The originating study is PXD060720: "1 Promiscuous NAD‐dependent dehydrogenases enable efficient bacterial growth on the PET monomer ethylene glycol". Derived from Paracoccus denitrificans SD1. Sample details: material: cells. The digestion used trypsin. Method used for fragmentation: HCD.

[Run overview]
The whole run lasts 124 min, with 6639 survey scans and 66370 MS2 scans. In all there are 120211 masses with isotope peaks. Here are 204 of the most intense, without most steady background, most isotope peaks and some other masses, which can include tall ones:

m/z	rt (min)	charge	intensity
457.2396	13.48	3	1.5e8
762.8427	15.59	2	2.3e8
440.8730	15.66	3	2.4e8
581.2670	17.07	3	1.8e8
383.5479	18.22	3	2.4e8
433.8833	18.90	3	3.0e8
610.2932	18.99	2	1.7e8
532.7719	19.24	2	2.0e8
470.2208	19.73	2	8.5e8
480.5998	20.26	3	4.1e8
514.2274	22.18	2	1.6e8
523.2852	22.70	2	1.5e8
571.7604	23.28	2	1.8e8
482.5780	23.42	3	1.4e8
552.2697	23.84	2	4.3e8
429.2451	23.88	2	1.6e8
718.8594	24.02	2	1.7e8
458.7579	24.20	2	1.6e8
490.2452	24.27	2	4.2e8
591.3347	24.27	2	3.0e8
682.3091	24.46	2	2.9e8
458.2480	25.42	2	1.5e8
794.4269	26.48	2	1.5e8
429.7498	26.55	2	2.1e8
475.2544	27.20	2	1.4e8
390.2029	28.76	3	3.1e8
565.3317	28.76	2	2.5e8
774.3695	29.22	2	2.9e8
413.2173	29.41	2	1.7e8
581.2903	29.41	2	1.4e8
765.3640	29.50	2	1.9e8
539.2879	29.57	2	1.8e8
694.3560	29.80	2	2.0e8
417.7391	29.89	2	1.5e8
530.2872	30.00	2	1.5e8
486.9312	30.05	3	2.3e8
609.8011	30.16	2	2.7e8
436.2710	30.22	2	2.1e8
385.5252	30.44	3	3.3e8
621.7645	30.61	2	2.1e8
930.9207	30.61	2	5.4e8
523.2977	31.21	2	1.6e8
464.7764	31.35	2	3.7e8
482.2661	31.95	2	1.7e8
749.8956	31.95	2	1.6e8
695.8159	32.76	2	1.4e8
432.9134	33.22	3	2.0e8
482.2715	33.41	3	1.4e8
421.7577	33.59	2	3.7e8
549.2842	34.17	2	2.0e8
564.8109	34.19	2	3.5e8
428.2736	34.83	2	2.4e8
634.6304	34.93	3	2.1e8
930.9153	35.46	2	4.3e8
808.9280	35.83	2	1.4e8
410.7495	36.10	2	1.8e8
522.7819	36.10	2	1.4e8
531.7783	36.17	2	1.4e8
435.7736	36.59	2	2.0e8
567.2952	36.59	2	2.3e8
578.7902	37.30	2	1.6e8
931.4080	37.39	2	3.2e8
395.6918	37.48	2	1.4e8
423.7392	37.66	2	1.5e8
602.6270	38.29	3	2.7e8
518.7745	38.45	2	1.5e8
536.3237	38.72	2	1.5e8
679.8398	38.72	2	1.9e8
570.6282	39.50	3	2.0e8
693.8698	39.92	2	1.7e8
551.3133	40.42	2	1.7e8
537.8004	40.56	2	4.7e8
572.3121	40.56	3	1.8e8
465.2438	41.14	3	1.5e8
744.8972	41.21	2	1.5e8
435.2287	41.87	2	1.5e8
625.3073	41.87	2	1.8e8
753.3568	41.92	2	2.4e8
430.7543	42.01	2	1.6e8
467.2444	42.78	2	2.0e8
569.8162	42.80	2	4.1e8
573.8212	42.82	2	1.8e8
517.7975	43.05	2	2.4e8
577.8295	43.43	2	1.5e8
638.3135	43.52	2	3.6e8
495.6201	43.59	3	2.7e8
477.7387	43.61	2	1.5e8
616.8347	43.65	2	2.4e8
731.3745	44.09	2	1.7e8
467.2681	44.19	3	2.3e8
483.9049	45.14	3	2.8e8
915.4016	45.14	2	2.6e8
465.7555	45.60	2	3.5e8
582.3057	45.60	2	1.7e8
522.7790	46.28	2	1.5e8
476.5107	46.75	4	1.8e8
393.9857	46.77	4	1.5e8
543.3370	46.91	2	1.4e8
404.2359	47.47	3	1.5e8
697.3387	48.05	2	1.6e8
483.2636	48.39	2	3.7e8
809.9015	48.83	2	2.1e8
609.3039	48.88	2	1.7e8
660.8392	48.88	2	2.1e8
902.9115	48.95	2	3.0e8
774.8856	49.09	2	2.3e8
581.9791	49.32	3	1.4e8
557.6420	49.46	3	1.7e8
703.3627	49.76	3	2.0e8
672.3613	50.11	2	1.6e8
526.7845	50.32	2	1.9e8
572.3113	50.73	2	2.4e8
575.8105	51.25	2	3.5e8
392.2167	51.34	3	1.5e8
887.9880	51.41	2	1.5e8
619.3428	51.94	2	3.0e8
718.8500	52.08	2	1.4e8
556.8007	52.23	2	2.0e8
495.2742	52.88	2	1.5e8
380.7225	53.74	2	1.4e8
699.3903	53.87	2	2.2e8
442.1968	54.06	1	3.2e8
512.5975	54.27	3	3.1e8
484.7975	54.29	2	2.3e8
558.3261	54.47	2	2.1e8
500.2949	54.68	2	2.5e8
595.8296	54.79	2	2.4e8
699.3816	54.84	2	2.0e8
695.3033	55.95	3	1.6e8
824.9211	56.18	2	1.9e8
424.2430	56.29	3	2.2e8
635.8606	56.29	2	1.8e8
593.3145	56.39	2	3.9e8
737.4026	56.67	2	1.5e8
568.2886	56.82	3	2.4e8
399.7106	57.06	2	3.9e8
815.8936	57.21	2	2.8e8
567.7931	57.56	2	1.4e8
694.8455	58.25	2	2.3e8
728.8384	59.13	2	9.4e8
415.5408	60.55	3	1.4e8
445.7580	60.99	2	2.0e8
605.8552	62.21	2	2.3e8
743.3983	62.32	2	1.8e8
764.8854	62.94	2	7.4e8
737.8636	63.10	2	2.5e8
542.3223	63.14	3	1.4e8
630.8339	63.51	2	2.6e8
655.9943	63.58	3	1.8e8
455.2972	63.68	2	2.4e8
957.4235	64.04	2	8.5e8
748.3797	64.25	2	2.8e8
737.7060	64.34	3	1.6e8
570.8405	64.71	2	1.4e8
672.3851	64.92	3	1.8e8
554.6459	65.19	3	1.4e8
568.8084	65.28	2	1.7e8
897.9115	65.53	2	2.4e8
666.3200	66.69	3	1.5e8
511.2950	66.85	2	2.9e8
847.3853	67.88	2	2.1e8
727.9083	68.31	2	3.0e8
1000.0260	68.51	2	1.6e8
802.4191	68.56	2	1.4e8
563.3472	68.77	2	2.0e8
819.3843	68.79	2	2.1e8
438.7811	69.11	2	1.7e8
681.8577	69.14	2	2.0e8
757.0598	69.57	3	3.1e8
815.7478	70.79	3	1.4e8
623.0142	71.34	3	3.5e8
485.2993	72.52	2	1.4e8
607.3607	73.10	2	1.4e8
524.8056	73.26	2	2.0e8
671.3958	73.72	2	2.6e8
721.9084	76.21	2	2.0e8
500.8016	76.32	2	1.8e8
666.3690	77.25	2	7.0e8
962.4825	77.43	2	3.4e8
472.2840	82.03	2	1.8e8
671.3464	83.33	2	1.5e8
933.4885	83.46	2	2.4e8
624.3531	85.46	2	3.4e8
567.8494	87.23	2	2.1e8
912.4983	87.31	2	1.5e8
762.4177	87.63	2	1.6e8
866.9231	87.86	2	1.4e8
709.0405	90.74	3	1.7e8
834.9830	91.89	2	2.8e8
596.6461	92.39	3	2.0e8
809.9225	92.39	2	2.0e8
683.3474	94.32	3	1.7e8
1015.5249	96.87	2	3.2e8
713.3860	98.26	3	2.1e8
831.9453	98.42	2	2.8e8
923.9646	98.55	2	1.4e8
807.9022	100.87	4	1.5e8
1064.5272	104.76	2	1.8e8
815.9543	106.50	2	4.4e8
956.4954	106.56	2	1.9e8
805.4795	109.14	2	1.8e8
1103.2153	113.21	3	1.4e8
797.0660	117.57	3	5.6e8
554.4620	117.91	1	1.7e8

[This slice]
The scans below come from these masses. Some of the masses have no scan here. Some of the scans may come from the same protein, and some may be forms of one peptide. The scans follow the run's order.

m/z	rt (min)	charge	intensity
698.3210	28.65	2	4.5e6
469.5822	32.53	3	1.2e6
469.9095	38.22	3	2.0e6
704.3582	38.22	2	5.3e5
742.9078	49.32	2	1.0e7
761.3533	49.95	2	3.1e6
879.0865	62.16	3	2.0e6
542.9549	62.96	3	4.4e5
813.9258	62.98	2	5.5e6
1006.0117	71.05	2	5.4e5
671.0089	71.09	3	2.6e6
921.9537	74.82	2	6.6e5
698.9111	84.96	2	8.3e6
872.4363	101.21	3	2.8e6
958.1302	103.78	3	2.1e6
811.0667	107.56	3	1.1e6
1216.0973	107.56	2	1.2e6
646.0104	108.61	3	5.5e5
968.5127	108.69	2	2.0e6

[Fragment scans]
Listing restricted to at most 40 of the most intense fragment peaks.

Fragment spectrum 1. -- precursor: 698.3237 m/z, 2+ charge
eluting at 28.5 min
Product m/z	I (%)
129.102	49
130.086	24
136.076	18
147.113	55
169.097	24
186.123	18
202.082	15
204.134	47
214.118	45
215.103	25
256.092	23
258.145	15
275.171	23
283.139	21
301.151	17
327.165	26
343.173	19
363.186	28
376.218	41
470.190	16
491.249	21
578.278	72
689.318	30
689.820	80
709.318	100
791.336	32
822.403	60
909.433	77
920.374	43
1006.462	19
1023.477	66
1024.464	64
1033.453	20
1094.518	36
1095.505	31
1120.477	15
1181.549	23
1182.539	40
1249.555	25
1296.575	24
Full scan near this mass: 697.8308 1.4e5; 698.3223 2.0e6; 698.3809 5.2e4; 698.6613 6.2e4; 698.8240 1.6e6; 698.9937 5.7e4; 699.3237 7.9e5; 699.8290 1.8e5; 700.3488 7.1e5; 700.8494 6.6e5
Best candidate: no confident match

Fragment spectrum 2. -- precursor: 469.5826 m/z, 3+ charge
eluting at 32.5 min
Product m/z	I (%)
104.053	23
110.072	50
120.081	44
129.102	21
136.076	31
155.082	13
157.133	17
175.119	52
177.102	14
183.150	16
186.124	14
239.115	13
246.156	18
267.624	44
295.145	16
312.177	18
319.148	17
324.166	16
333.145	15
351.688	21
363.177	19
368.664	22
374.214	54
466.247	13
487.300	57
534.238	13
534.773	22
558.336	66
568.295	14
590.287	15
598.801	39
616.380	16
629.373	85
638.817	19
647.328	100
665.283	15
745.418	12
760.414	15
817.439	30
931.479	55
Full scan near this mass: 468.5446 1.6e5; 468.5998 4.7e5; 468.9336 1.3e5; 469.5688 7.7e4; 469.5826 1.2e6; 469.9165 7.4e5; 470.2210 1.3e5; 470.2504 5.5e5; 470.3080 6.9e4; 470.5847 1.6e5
Best candidate: LPGAHNGMAALQAR - 99%
Source protein: Methylisocitrate lyase (Pden_1346, A1B1Q6)
Peak identities: imm(M) 104.053, imm(H) 110.072, internal-PG 155.082, y1 175.119, a2 183.150, y2 246.156, b7²⁺ 324.166, internal-PGAH 363.177, y3 374.214, y9²⁺ 466.247, y4 487.300, internal-PGAHNG 534.238, y10²⁺ 534.773, y5 558.336, y12-NH3²⁺ 590.287, y12²⁺ 598.801, y6 629.373, y13-NH3²⁺ 638.817, b7 647.328, y7 760.414, y8 817.439, y9 931.479

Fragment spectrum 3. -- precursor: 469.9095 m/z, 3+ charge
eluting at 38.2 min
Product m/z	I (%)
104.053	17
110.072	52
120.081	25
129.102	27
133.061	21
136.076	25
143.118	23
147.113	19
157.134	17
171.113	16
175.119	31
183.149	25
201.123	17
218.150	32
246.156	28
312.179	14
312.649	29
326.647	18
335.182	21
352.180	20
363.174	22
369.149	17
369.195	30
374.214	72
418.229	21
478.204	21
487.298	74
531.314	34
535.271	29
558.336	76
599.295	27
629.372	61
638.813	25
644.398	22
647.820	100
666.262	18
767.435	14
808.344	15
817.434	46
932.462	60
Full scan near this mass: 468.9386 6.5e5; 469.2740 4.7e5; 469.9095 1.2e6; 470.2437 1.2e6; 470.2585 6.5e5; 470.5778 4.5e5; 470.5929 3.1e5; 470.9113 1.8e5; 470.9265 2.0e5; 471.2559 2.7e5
Relative to scan 2, this peptide measures about 0.98 Da heavier. Recurring here: scan 2's y1, y2, y3, y4, y5, y6 and y8. Moved by the same mass, divided by the ion's charge: that scan's y9 to 932.462, y12²⁺ to 599.295.
Best candidate: LPGAHN(deam)GMAALQAR - 99%
Source protein: Methylisocitrate lyase (Pden_1346, A1B1Q6)
Peak identities: imm(M) 104.053, imm(H) 110.072, y1 175.119, a2 183.149, y2 246.156, internal-PGAH 363.174, y3 374.214, internal-PGAHN(deam) 478.204, y4 487.298, y5 558.336, y12²⁺ 599.295, y6 629.372, y13²⁺ 647.820, y8 817.434, y9 932.462

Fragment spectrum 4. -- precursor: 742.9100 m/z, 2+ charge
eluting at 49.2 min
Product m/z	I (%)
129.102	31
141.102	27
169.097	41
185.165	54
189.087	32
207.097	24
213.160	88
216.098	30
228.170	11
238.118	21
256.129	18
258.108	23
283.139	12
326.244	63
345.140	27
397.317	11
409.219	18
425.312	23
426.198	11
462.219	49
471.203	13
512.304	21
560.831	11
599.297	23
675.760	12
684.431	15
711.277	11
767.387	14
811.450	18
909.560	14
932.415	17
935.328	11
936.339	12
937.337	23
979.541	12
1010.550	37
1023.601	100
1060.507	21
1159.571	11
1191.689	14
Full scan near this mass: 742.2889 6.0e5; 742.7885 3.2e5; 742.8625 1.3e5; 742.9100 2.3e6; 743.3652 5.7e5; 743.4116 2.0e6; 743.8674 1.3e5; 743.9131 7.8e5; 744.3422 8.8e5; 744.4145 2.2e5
Best candidate: VLLVKPAGMNPASTS - 99%
Source protein: Uncharacterized protein (Pden_1219, A1B1D0)
Peak identities: internal-PA-CO 141.102, internal-PA 169.097, a2 185.165, y2-H2O 189.087, y2 207.097, b2 213.160, internal-VK 228.170, internal-PAS-H2O 238.118, internal-PAS 256.129, internal-NPA 283.139, b3 326.244, a4 397.317, b4 425.312, y5 462.219, internal-PAGMN 471.203, b10²⁺ 512.304, b11²⁺ 560.831, b9 909.560, y10 932.415, b10 1023.601, y11 1060.507, y12 1159.571, b12 1191.689

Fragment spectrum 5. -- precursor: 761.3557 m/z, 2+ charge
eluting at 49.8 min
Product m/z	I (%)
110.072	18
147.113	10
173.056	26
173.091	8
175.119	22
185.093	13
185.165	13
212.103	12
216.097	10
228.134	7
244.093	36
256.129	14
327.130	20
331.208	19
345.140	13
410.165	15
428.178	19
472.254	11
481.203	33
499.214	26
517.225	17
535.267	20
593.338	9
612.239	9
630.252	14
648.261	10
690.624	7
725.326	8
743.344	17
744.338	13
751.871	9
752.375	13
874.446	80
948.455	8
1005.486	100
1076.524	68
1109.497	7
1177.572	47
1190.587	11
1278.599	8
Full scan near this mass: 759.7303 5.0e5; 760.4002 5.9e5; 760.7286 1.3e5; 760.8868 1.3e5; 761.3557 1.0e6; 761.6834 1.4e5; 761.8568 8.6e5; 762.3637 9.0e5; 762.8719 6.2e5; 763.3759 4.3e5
Best candidate: DGATTAMLPEMQTR - 99%
Source protein: Methylisocitrate lyase (Pden_1346, A1B1Q6)
Peak identities: b2 173.056, internal-AT 173.091, y1 175.119, a3 216.097, b3 244.093, b4-H2O 327.130, b4 345.140, b5-H2O 428.178, b6-H2O 499.214, b6 517.225, y4 535.267, b7-H2O 630.252, b7 648.261, b8-H2O 743.344, y6-NH3 744.338, y7 874.446, y8 1005.486, y9 1076.524, y10 1177.572

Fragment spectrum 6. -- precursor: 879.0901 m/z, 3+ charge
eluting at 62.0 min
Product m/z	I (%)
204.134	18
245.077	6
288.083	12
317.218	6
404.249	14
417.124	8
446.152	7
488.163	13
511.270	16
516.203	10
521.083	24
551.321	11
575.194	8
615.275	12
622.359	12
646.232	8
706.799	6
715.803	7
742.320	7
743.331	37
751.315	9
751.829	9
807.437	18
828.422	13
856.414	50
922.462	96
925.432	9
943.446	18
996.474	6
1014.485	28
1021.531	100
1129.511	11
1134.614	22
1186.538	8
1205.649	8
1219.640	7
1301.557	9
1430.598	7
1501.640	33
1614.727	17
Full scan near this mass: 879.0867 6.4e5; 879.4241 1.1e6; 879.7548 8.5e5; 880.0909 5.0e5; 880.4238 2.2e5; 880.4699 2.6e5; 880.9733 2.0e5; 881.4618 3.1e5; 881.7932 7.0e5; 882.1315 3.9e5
Best candidate: ERDDVQISAN(deam)GDEAIVNGQAFSIGK via the M+1 peak - 55%; or ERDDVQISANGDEAIVN(deam)GQAFSIGK via the M+1 peak - 35%
Source protein: Uncharacterized protein (Pden_1219, A1B1D0)
Peak identities for the first candidate: y2 204.134, internal-DE 245.077, internal-N(deam)GD 288.083, y3 317.218, y4 404.249, internal-N(deam)GDE 417.124, b4 516.203, y5 551.321, b5 615.275, y6 622.359, b13-H2O²⁺ 706.799, b13²⁺ 715.803, b14-H2O²⁺ 742.320, b6 743.331, b14²⁺ 751.315, y8 807.437, a7 828.422, b7 856.414, b8-H2O 925.432, b8 943.446, b9-H2O 996.474, b9 1014.485, b10 1129.511, b11 1186.538, b12 1301.557, b13 1430.598, b14 1501.640, b15 1614.727

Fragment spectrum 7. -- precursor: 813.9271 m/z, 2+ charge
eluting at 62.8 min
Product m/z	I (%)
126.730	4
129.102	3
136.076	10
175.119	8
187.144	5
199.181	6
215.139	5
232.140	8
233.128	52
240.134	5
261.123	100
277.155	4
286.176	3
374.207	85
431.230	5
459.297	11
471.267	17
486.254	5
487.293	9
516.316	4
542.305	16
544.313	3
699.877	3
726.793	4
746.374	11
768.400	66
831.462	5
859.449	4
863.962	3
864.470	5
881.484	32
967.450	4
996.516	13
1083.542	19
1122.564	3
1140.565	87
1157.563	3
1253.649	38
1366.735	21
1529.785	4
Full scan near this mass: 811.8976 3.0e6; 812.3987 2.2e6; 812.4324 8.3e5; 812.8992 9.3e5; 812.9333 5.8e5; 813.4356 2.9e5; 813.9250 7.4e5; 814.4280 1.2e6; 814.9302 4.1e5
Best candidate: PYLIGSDLPEAPAGAR - 99%
Source protein: Methylisocitrate lyase (Pden_1346, A1B1Q6)
Peak identities: imm(Y) 136.076, y1 175.119, a2 233.128, internal-APA 240.134, b2 261.123, internal-YL 277.155, b3 374.207, a4 459.297, y5 471.267, b4 487.293, a5 516.316, y6 542.305, b5 544.313, b7 746.374, y8 768.400, a8 831.462, b8 859.449, y9 881.484, y10 996.516, y11 1083.542, y12-H2O 1122.564, y12 1140.565, b12 1253.649, y14 1366.735, y15 1529.785

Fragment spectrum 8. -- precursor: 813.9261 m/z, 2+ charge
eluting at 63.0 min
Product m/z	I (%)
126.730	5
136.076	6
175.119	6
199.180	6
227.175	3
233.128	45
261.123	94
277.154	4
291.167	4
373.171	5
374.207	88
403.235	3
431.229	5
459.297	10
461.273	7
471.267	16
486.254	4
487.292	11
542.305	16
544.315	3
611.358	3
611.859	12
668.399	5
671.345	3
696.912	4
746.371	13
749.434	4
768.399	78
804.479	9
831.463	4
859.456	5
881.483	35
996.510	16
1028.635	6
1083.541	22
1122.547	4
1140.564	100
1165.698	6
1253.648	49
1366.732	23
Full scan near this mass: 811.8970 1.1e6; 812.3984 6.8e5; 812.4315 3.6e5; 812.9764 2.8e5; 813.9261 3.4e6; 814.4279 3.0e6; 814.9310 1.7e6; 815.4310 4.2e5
Same precursor as scan 7 and at about the same time. Recurring here: that scan's y5, y6, y8, y9, y10, y11, y12 and y14.
Best candidate: PYLIGSDLPEAPAGAR - 99%
Source protein: Methylisocitrate lyase (Pden_1346, A1B1Q6)
Peak identities: imm(Y) 136.076, y1 175.119, internal-LI-CO 199.180, internal-LI 227.175, a2 233.128, b2 261.123, internal-YL 277.154, internal-IGSD 373.171, b3 374.207, a4 459.297, y5 471.267, b4 487.292, y6 542.305, b5 544.315, y7 671.345, b7 746.371, y8 768.399, a8 831.463, b8 859.456, y9 881.483, y10 996.510, y11 1083.541, y12-H2O 1122.547, y12 1140.564, b12 1253.648, y14 1366.732

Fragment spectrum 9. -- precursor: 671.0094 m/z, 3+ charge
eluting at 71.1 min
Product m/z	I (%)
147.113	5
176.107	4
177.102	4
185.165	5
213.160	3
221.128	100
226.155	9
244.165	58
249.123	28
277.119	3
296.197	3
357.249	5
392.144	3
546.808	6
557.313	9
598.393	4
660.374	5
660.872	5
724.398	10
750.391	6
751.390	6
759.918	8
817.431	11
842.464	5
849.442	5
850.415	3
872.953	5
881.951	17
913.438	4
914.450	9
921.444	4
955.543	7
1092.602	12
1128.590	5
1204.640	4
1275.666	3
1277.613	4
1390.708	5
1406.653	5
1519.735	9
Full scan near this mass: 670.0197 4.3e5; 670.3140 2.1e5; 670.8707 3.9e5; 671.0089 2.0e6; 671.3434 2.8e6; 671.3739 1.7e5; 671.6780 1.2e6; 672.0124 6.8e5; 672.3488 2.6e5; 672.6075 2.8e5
Best candidate: TFEDAGAGAVHLEDQLLPK - 99%
Source protein: Methylisocitrate lyase (Pden_1346, A1B1Q6)
Peak identities: y1 147.113, a2 221.128, y2-H2O 226.155, y2 244.165, b2 249.123, internal-FE 277.119, y3 357.249, internal-FED 392.144, y9²⁺ 546.808, y5 598.393, y12²⁺ 660.374, y12²⁺ 13C 660.872, y14²⁺ 724.398, y15²⁺ 759.918, y16²⁺ 817.431, y7 842.464, y17-H2O²⁺ 872.953, y17²⁺ 881.951, y8 955.543, y9 1092.602

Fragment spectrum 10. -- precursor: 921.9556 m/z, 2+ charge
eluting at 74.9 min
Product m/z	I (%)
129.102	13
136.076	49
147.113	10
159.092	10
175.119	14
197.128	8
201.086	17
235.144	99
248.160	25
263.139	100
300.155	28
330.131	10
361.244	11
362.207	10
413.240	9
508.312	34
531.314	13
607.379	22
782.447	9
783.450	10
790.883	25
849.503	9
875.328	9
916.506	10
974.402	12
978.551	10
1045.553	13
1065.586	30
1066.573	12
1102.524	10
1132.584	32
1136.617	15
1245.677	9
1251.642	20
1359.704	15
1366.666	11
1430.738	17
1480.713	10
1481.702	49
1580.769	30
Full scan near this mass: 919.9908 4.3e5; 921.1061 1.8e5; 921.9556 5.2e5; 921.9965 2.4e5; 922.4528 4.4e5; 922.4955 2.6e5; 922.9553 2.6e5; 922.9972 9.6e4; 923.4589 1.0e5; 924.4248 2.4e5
Best candidate: YVVN(deam)DDASEEIVFITK - 90%
Source protein: Uncharacterized protein (Pden_1219, A1B1D0)
Peak identities: y1-H2O 129.102, imm(Y) 136.076, y1 147.113, a2 235.144, y2 248.160, b2 263.139, internal-VN(deam)D 330.131, y3 361.244, b3 362.207, y4 508.312, y5 607.379, y14²⁺ 790.883, y7 849.503, y8 978.551, y9 1065.586, y10 1136.617, y11 1251.642, y12 1366.666, y13 1481.702, y14 1580.769

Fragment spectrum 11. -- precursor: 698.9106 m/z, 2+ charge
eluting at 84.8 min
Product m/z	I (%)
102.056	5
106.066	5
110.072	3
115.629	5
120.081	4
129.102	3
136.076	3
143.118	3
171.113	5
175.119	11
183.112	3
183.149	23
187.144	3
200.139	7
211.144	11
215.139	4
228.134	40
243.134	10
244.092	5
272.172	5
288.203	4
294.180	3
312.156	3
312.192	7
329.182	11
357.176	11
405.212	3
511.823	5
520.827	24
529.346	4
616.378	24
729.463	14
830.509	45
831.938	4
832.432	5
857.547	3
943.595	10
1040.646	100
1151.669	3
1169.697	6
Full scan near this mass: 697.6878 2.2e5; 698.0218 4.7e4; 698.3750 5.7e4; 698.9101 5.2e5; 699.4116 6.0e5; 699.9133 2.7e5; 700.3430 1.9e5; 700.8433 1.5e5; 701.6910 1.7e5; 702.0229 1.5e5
Best candidate: GGLEPITISQIIR - 99%
Source protein: Uncharacterized protein (Pden_1219, A1B1D0)
Peak identities: imm(E) 102.056, internal-GL-CO 143.118, internal-GL 171.113, y1 175.119, internal-PI-CO 183.149, internal-IT-CO 187.144, a3 200.139, internal-PI 211.144, internal-IT 215.139, b3 228.134, internal-LE 243.134, y2 288.203, internal-PIT-H2O 294.180, internal-PIT 312.192, a4 329.182, b4 357.176, y9-H2O²⁺ 511.823, y9²⁺ 520.827, y4 529.346, y5 616.378, y6 729.463, y7 830.509, y8 943.595, y9 1040.646, y10-H2O 1151.669, y10 1169.697

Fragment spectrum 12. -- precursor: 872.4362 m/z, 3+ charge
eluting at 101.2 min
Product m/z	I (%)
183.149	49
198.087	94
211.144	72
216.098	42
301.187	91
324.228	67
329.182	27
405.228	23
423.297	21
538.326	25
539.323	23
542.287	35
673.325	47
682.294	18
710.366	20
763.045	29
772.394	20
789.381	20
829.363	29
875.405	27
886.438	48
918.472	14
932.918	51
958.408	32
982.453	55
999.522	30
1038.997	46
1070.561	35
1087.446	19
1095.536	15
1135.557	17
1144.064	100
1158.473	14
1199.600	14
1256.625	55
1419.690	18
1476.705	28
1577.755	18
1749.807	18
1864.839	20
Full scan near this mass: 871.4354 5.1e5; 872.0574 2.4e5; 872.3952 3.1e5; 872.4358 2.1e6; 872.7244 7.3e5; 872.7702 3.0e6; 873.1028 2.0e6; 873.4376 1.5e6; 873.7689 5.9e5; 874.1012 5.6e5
Best candidate: ASGLPLLVDGDTGYGEALNVMHMVR - 99%
Source protein: Methylisocitrate lyase (Pden_1346, A1B1Q6)
Peak identities: internal-LP-CO 183.149, b3-H2O 198.087, internal-LP 211.144, b3 216.098, a4 301.187, internal-LPL 324.228, b4 329.182, y3 405.228, internal-PLLV 423.297, internal-PLLVD 538.326, b6 539.323, y4 542.287, y5 673.325, y6 772.394, y14²⁺ 789.381, y16²⁺ 875.405, y7 886.438, y17²⁺ 932.918, y18²⁺ 982.453, y8 999.522, y19²⁺ 1038.997, y9 1070.561, y20²⁺ 1095.536, y21-NH3²⁺ 1135.557, y21²⁺ 1144.064, y10 1199.600, y11 1256.625, y12 1419.690, y13 1476.705, y14 1577.755, y16 1749.807, y17 1864.839

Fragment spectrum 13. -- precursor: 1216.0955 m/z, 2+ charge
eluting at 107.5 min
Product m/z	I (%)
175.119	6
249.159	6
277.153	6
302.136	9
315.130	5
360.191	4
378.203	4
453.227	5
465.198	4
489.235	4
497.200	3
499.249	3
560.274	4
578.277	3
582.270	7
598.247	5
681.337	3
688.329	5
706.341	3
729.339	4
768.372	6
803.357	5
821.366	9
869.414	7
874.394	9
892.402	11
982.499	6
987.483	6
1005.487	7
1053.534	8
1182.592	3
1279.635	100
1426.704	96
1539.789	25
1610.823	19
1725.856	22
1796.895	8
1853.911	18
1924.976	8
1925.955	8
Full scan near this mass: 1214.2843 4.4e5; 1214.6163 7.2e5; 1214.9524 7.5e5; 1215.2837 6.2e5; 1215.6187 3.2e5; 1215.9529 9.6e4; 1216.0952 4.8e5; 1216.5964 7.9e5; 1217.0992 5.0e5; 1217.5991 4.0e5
Best candidate: LYTEAGADAIFPEALTSVEMFR - 99%
Source protein: Methylisocitrate lyase (Pden_1346, A1B1Q6)
Peak identities: y1 175.119, a2 249.159, b2 277.153, internal-TEA 302.136, internal-AGAD 315.130, b3-H2O 360.191, b3 378.203, y3 453.227, internal-YTEA 465.198, b4-H2O 489.235, b5-H2O 560.274, b5 578.277, y4 582.270, y5 681.337, b7-H2O 688.329, b7 706.341, y6 768.372, b8-H2O 803.357, b8 821.366, y7 869.414, b9-H2O 874.394, b9 892.402, y8 982.499, b10-H2O 987.483, b10 1005.487, y9 1053.534, y10 1182.592, y11 1279.635, y12 1426.704, y13 1539.789, y14 1610.823, y15 1725.856, y16 1796.895, y17 1853.911

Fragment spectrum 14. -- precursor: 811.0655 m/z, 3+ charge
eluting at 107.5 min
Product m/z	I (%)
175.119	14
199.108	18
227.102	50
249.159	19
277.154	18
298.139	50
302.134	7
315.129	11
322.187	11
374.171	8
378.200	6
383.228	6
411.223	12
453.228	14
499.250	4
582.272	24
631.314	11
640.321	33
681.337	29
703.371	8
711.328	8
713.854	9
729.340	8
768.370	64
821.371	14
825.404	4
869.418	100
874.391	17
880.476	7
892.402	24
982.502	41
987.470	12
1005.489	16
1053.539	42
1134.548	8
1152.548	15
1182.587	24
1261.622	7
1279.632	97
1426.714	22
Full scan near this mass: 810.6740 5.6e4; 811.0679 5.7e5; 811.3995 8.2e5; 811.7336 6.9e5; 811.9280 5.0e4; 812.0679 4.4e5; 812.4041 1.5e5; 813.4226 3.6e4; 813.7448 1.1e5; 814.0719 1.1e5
The same neutral mass as scan 13, at another charge and at about the same time. Shared peaks include that scan's y5, y6, y7, y8, y9, y10, y11 and y12.
Best candidate: LYTEAGADAIFPEALTSVEMFR - 99%
Source protein: Methylisocitrate lyase (Pden_1346, A1B1Q6)
Peak identities: y1 175.119, internal-PE-CO 199.108, internal-PE 227.102, a2 249.159, b2 277.154, internal-PEA 298.139, internal-TEA 302.134, internal-AGAD 315.129, y2 322.187, internal-FPE 374.171, b3 378.200, internal-PEAL 411.223, y3 453.228, y4 582.272, y11-H2O²⁺ 631.314, y11²⁺ 640.321, y5 681.337, y12²⁺ 713.854, y6 768.370, b8 821.371, y7 869.418, b9-H2O 874.391, b9 892.402, y8 982.502, b10-H2O 987.470, b10 1005.489, y9 1053.539, b11-H2O 1134.548, b11 1152.548, y10 1182.587, y11-H2O 1261.622, y11 1279.632, y12 1426.714

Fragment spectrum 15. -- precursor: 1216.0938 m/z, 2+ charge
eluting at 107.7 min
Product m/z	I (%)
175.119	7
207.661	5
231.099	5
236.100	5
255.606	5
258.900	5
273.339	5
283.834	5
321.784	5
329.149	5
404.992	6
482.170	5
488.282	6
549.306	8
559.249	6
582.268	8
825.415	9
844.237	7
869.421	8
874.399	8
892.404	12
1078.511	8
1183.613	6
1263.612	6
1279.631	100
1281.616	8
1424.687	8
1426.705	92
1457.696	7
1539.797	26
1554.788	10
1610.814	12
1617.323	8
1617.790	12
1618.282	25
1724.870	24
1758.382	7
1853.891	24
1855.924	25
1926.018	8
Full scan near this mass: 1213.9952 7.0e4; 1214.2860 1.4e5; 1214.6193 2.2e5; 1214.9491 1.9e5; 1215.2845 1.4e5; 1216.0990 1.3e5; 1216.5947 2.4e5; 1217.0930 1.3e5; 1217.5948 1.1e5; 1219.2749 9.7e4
The same neutral mass as scan 14, in a different charge state and at about the same time. Recurring here: scan 14's b9, y1, y4, y7, y11 and y12.
Best candidate: LYTEAGADAIFPEALTSVEMFR - 90%
Source protein: Methylisocitrate lyase (Pden_1346, A1B1Q6)
Peak identities: y1 175.119, internal-TE 231.099, y4 582.268, y7 869.421, b9-H2O 874.399, b9 892.404, y11 1279.631, y12 1426.705, y13 1539.797, y14 1610.814, y17 1853.891

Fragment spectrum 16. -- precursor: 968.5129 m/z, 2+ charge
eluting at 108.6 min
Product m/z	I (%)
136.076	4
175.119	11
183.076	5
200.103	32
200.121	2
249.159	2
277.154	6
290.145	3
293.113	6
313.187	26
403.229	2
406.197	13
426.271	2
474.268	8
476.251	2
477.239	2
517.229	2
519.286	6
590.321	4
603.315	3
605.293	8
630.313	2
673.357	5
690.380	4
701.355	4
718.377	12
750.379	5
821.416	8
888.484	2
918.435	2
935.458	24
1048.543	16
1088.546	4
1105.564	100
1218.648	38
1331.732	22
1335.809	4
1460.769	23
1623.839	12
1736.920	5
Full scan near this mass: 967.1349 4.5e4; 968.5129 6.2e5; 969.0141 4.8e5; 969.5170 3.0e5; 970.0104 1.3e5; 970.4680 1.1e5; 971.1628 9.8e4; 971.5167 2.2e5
Best candidate: AQLYELIGLNAFEALDR - 99%
Source protein: Methylisocitrate lyase (Pden_1346, A1B1Q6)
Peak identities: imm(Y) 136.076, y1 175.119, b2-NH3 183.076, b2 200.103, internal-LY-CO 249.159, internal-LY 277.154, y2 290.145, internal-YE 293.113, b3 313.187, y3 403.229, internal-LYE 406.197, y4 474.268, b4 476.251, y5 603.315, b5 605.293, a6 690.380, b6-NH3 701.355, b6 718.377, y6 750.379, y7 821.416, b8 888.484, y8-NH3 918.435, y8 935.458, y9 1048.543, y10-NH3 1088.546, y10 1105.564, y11 1218.648, y12 1331.732, y13 1460.769, y14 1623.839, y15 1736.920

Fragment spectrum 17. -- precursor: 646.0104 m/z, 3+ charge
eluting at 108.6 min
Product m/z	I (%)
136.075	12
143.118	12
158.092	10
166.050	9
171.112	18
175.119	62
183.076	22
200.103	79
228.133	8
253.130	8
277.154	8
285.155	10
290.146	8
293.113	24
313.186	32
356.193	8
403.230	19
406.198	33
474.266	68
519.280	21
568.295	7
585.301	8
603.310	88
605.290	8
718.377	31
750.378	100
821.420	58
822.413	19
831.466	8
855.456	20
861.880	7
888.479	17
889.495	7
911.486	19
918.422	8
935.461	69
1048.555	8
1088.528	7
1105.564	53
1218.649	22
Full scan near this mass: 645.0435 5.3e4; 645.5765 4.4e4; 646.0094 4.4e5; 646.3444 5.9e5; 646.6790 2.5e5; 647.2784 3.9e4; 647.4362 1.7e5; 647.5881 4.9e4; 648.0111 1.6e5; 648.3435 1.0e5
Same neutral mass as scan 16, at another charge and at about the same time. Recurring here: that scan's y3, y4, y5, y6, y7, y8, y10 and y11.
Best candidate: AQLYELIGLNAFEALDR - 99%
Source protein: Methylisocitrate lyase (Pden_1346, A1B1Q6)
Peak identities: imm(Y) 136.075, internal-IG-CO 143.118, y1-NH3 158.092, internal-IG 171.112, y1 175.119, b2-NH3 183.076, b2 200.103, internal-LN 228.133, internal-LY 277.154, internal-GLN 285.155, y2 290.146, internal-YE 293.113, b3 313.186, internal-GLNA 356.193, y3 403.230, internal-LYE 406.198, y4 474.266, internal-LYEL 519.280, y5-H2O 585.301, y5 603.310, b5 605.290, b6 718.377, y6 750.378, y7 821.420, b7 831.466, b8 888.479, y8 935.461, y10-NH3 1088.528, y10 1105.564, y11 1218.649

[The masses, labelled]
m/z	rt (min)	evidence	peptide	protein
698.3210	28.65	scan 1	unknown	-
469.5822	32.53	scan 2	LPGAHNGMAALQAR	Methylisocitrate lyase (A1B1Q6)
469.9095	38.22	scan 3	LPGAHN(deam)GMAALQAR	Methylisocitrate lyase (A1B1Q6)
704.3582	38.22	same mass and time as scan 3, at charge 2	LPGAHN(deam)GMAALQAR	Methylisocitrate lyase (A1B1Q6)
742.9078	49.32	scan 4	VLLVKPAGMNPASTS	Uncharacterized protein (A1B1D0)
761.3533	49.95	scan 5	DGATTAMLPEMQTR	Methylisocitrate lyase (A1B1Q6)
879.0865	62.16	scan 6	ERDDVQISAN(deam)GDEAIVNGQAFSIGK via the M+1 peak (uncertain)	Uncharacterized protein (A1B1D0)
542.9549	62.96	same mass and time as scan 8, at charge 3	PYLIGSDLPEAPAGAR	Methylisocitrate lyase (A1B1Q6)
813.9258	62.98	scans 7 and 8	PYLIGSDLPEAPAGAR	Methylisocitrate lyase (A1B1Q6)
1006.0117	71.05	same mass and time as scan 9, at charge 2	TFEDAGAGAVHLEDQLLPK	Methylisocitrate lyase (A1B1Q6)
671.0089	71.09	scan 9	TFEDAGAGAVHLEDQLLPK	Methylisocitrate lyase (A1B1Q6)
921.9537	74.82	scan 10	YVVN(deam)DDASEEIVFITK	Uncharacterized protein (A1B1D0)
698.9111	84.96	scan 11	GGLEPITISQIIR	Uncharacterized protein (A1B1D0)
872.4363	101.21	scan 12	ASGLPLLVDGDTGYGEALNVMHMVR	Methylisocitrate lyase (A1B1Q6)
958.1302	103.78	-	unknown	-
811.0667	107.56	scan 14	LYTEAGADAIFPEALTSVEMFR	Methylisocitrate lyase (A1B1Q6)
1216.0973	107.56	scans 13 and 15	LYTEAGADAIFPEALTSVEMFR	Methylisocitrate lyase (A1B1Q6)
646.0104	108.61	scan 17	AQLYELIGLNAFEALDR	Methylisocitrate lyase (A1B1Q6)
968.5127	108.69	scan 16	AQLYELIGLNAFEALDR	Methylisocitrate lyase (A1B1Q6)

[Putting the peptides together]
- Scans 2, 3, 5, 7, 8, 9, 12, 13, 14, 15, 16 and 17: 7 peptides of Methylisocitrate lyase (Pden_1346, A1B1Q6). These scans cover residues 3-18, 31-44, 85-128, 181-202 and 263-293 of its 304 residues.
- Scans 4, 6, 10 and 11: 4 peptides of Uncharacterized protein (Pden_1219, A1B1D0). These scans cover residues 128-140, 160-184, 187-202 and 209-223 of its 223 residues.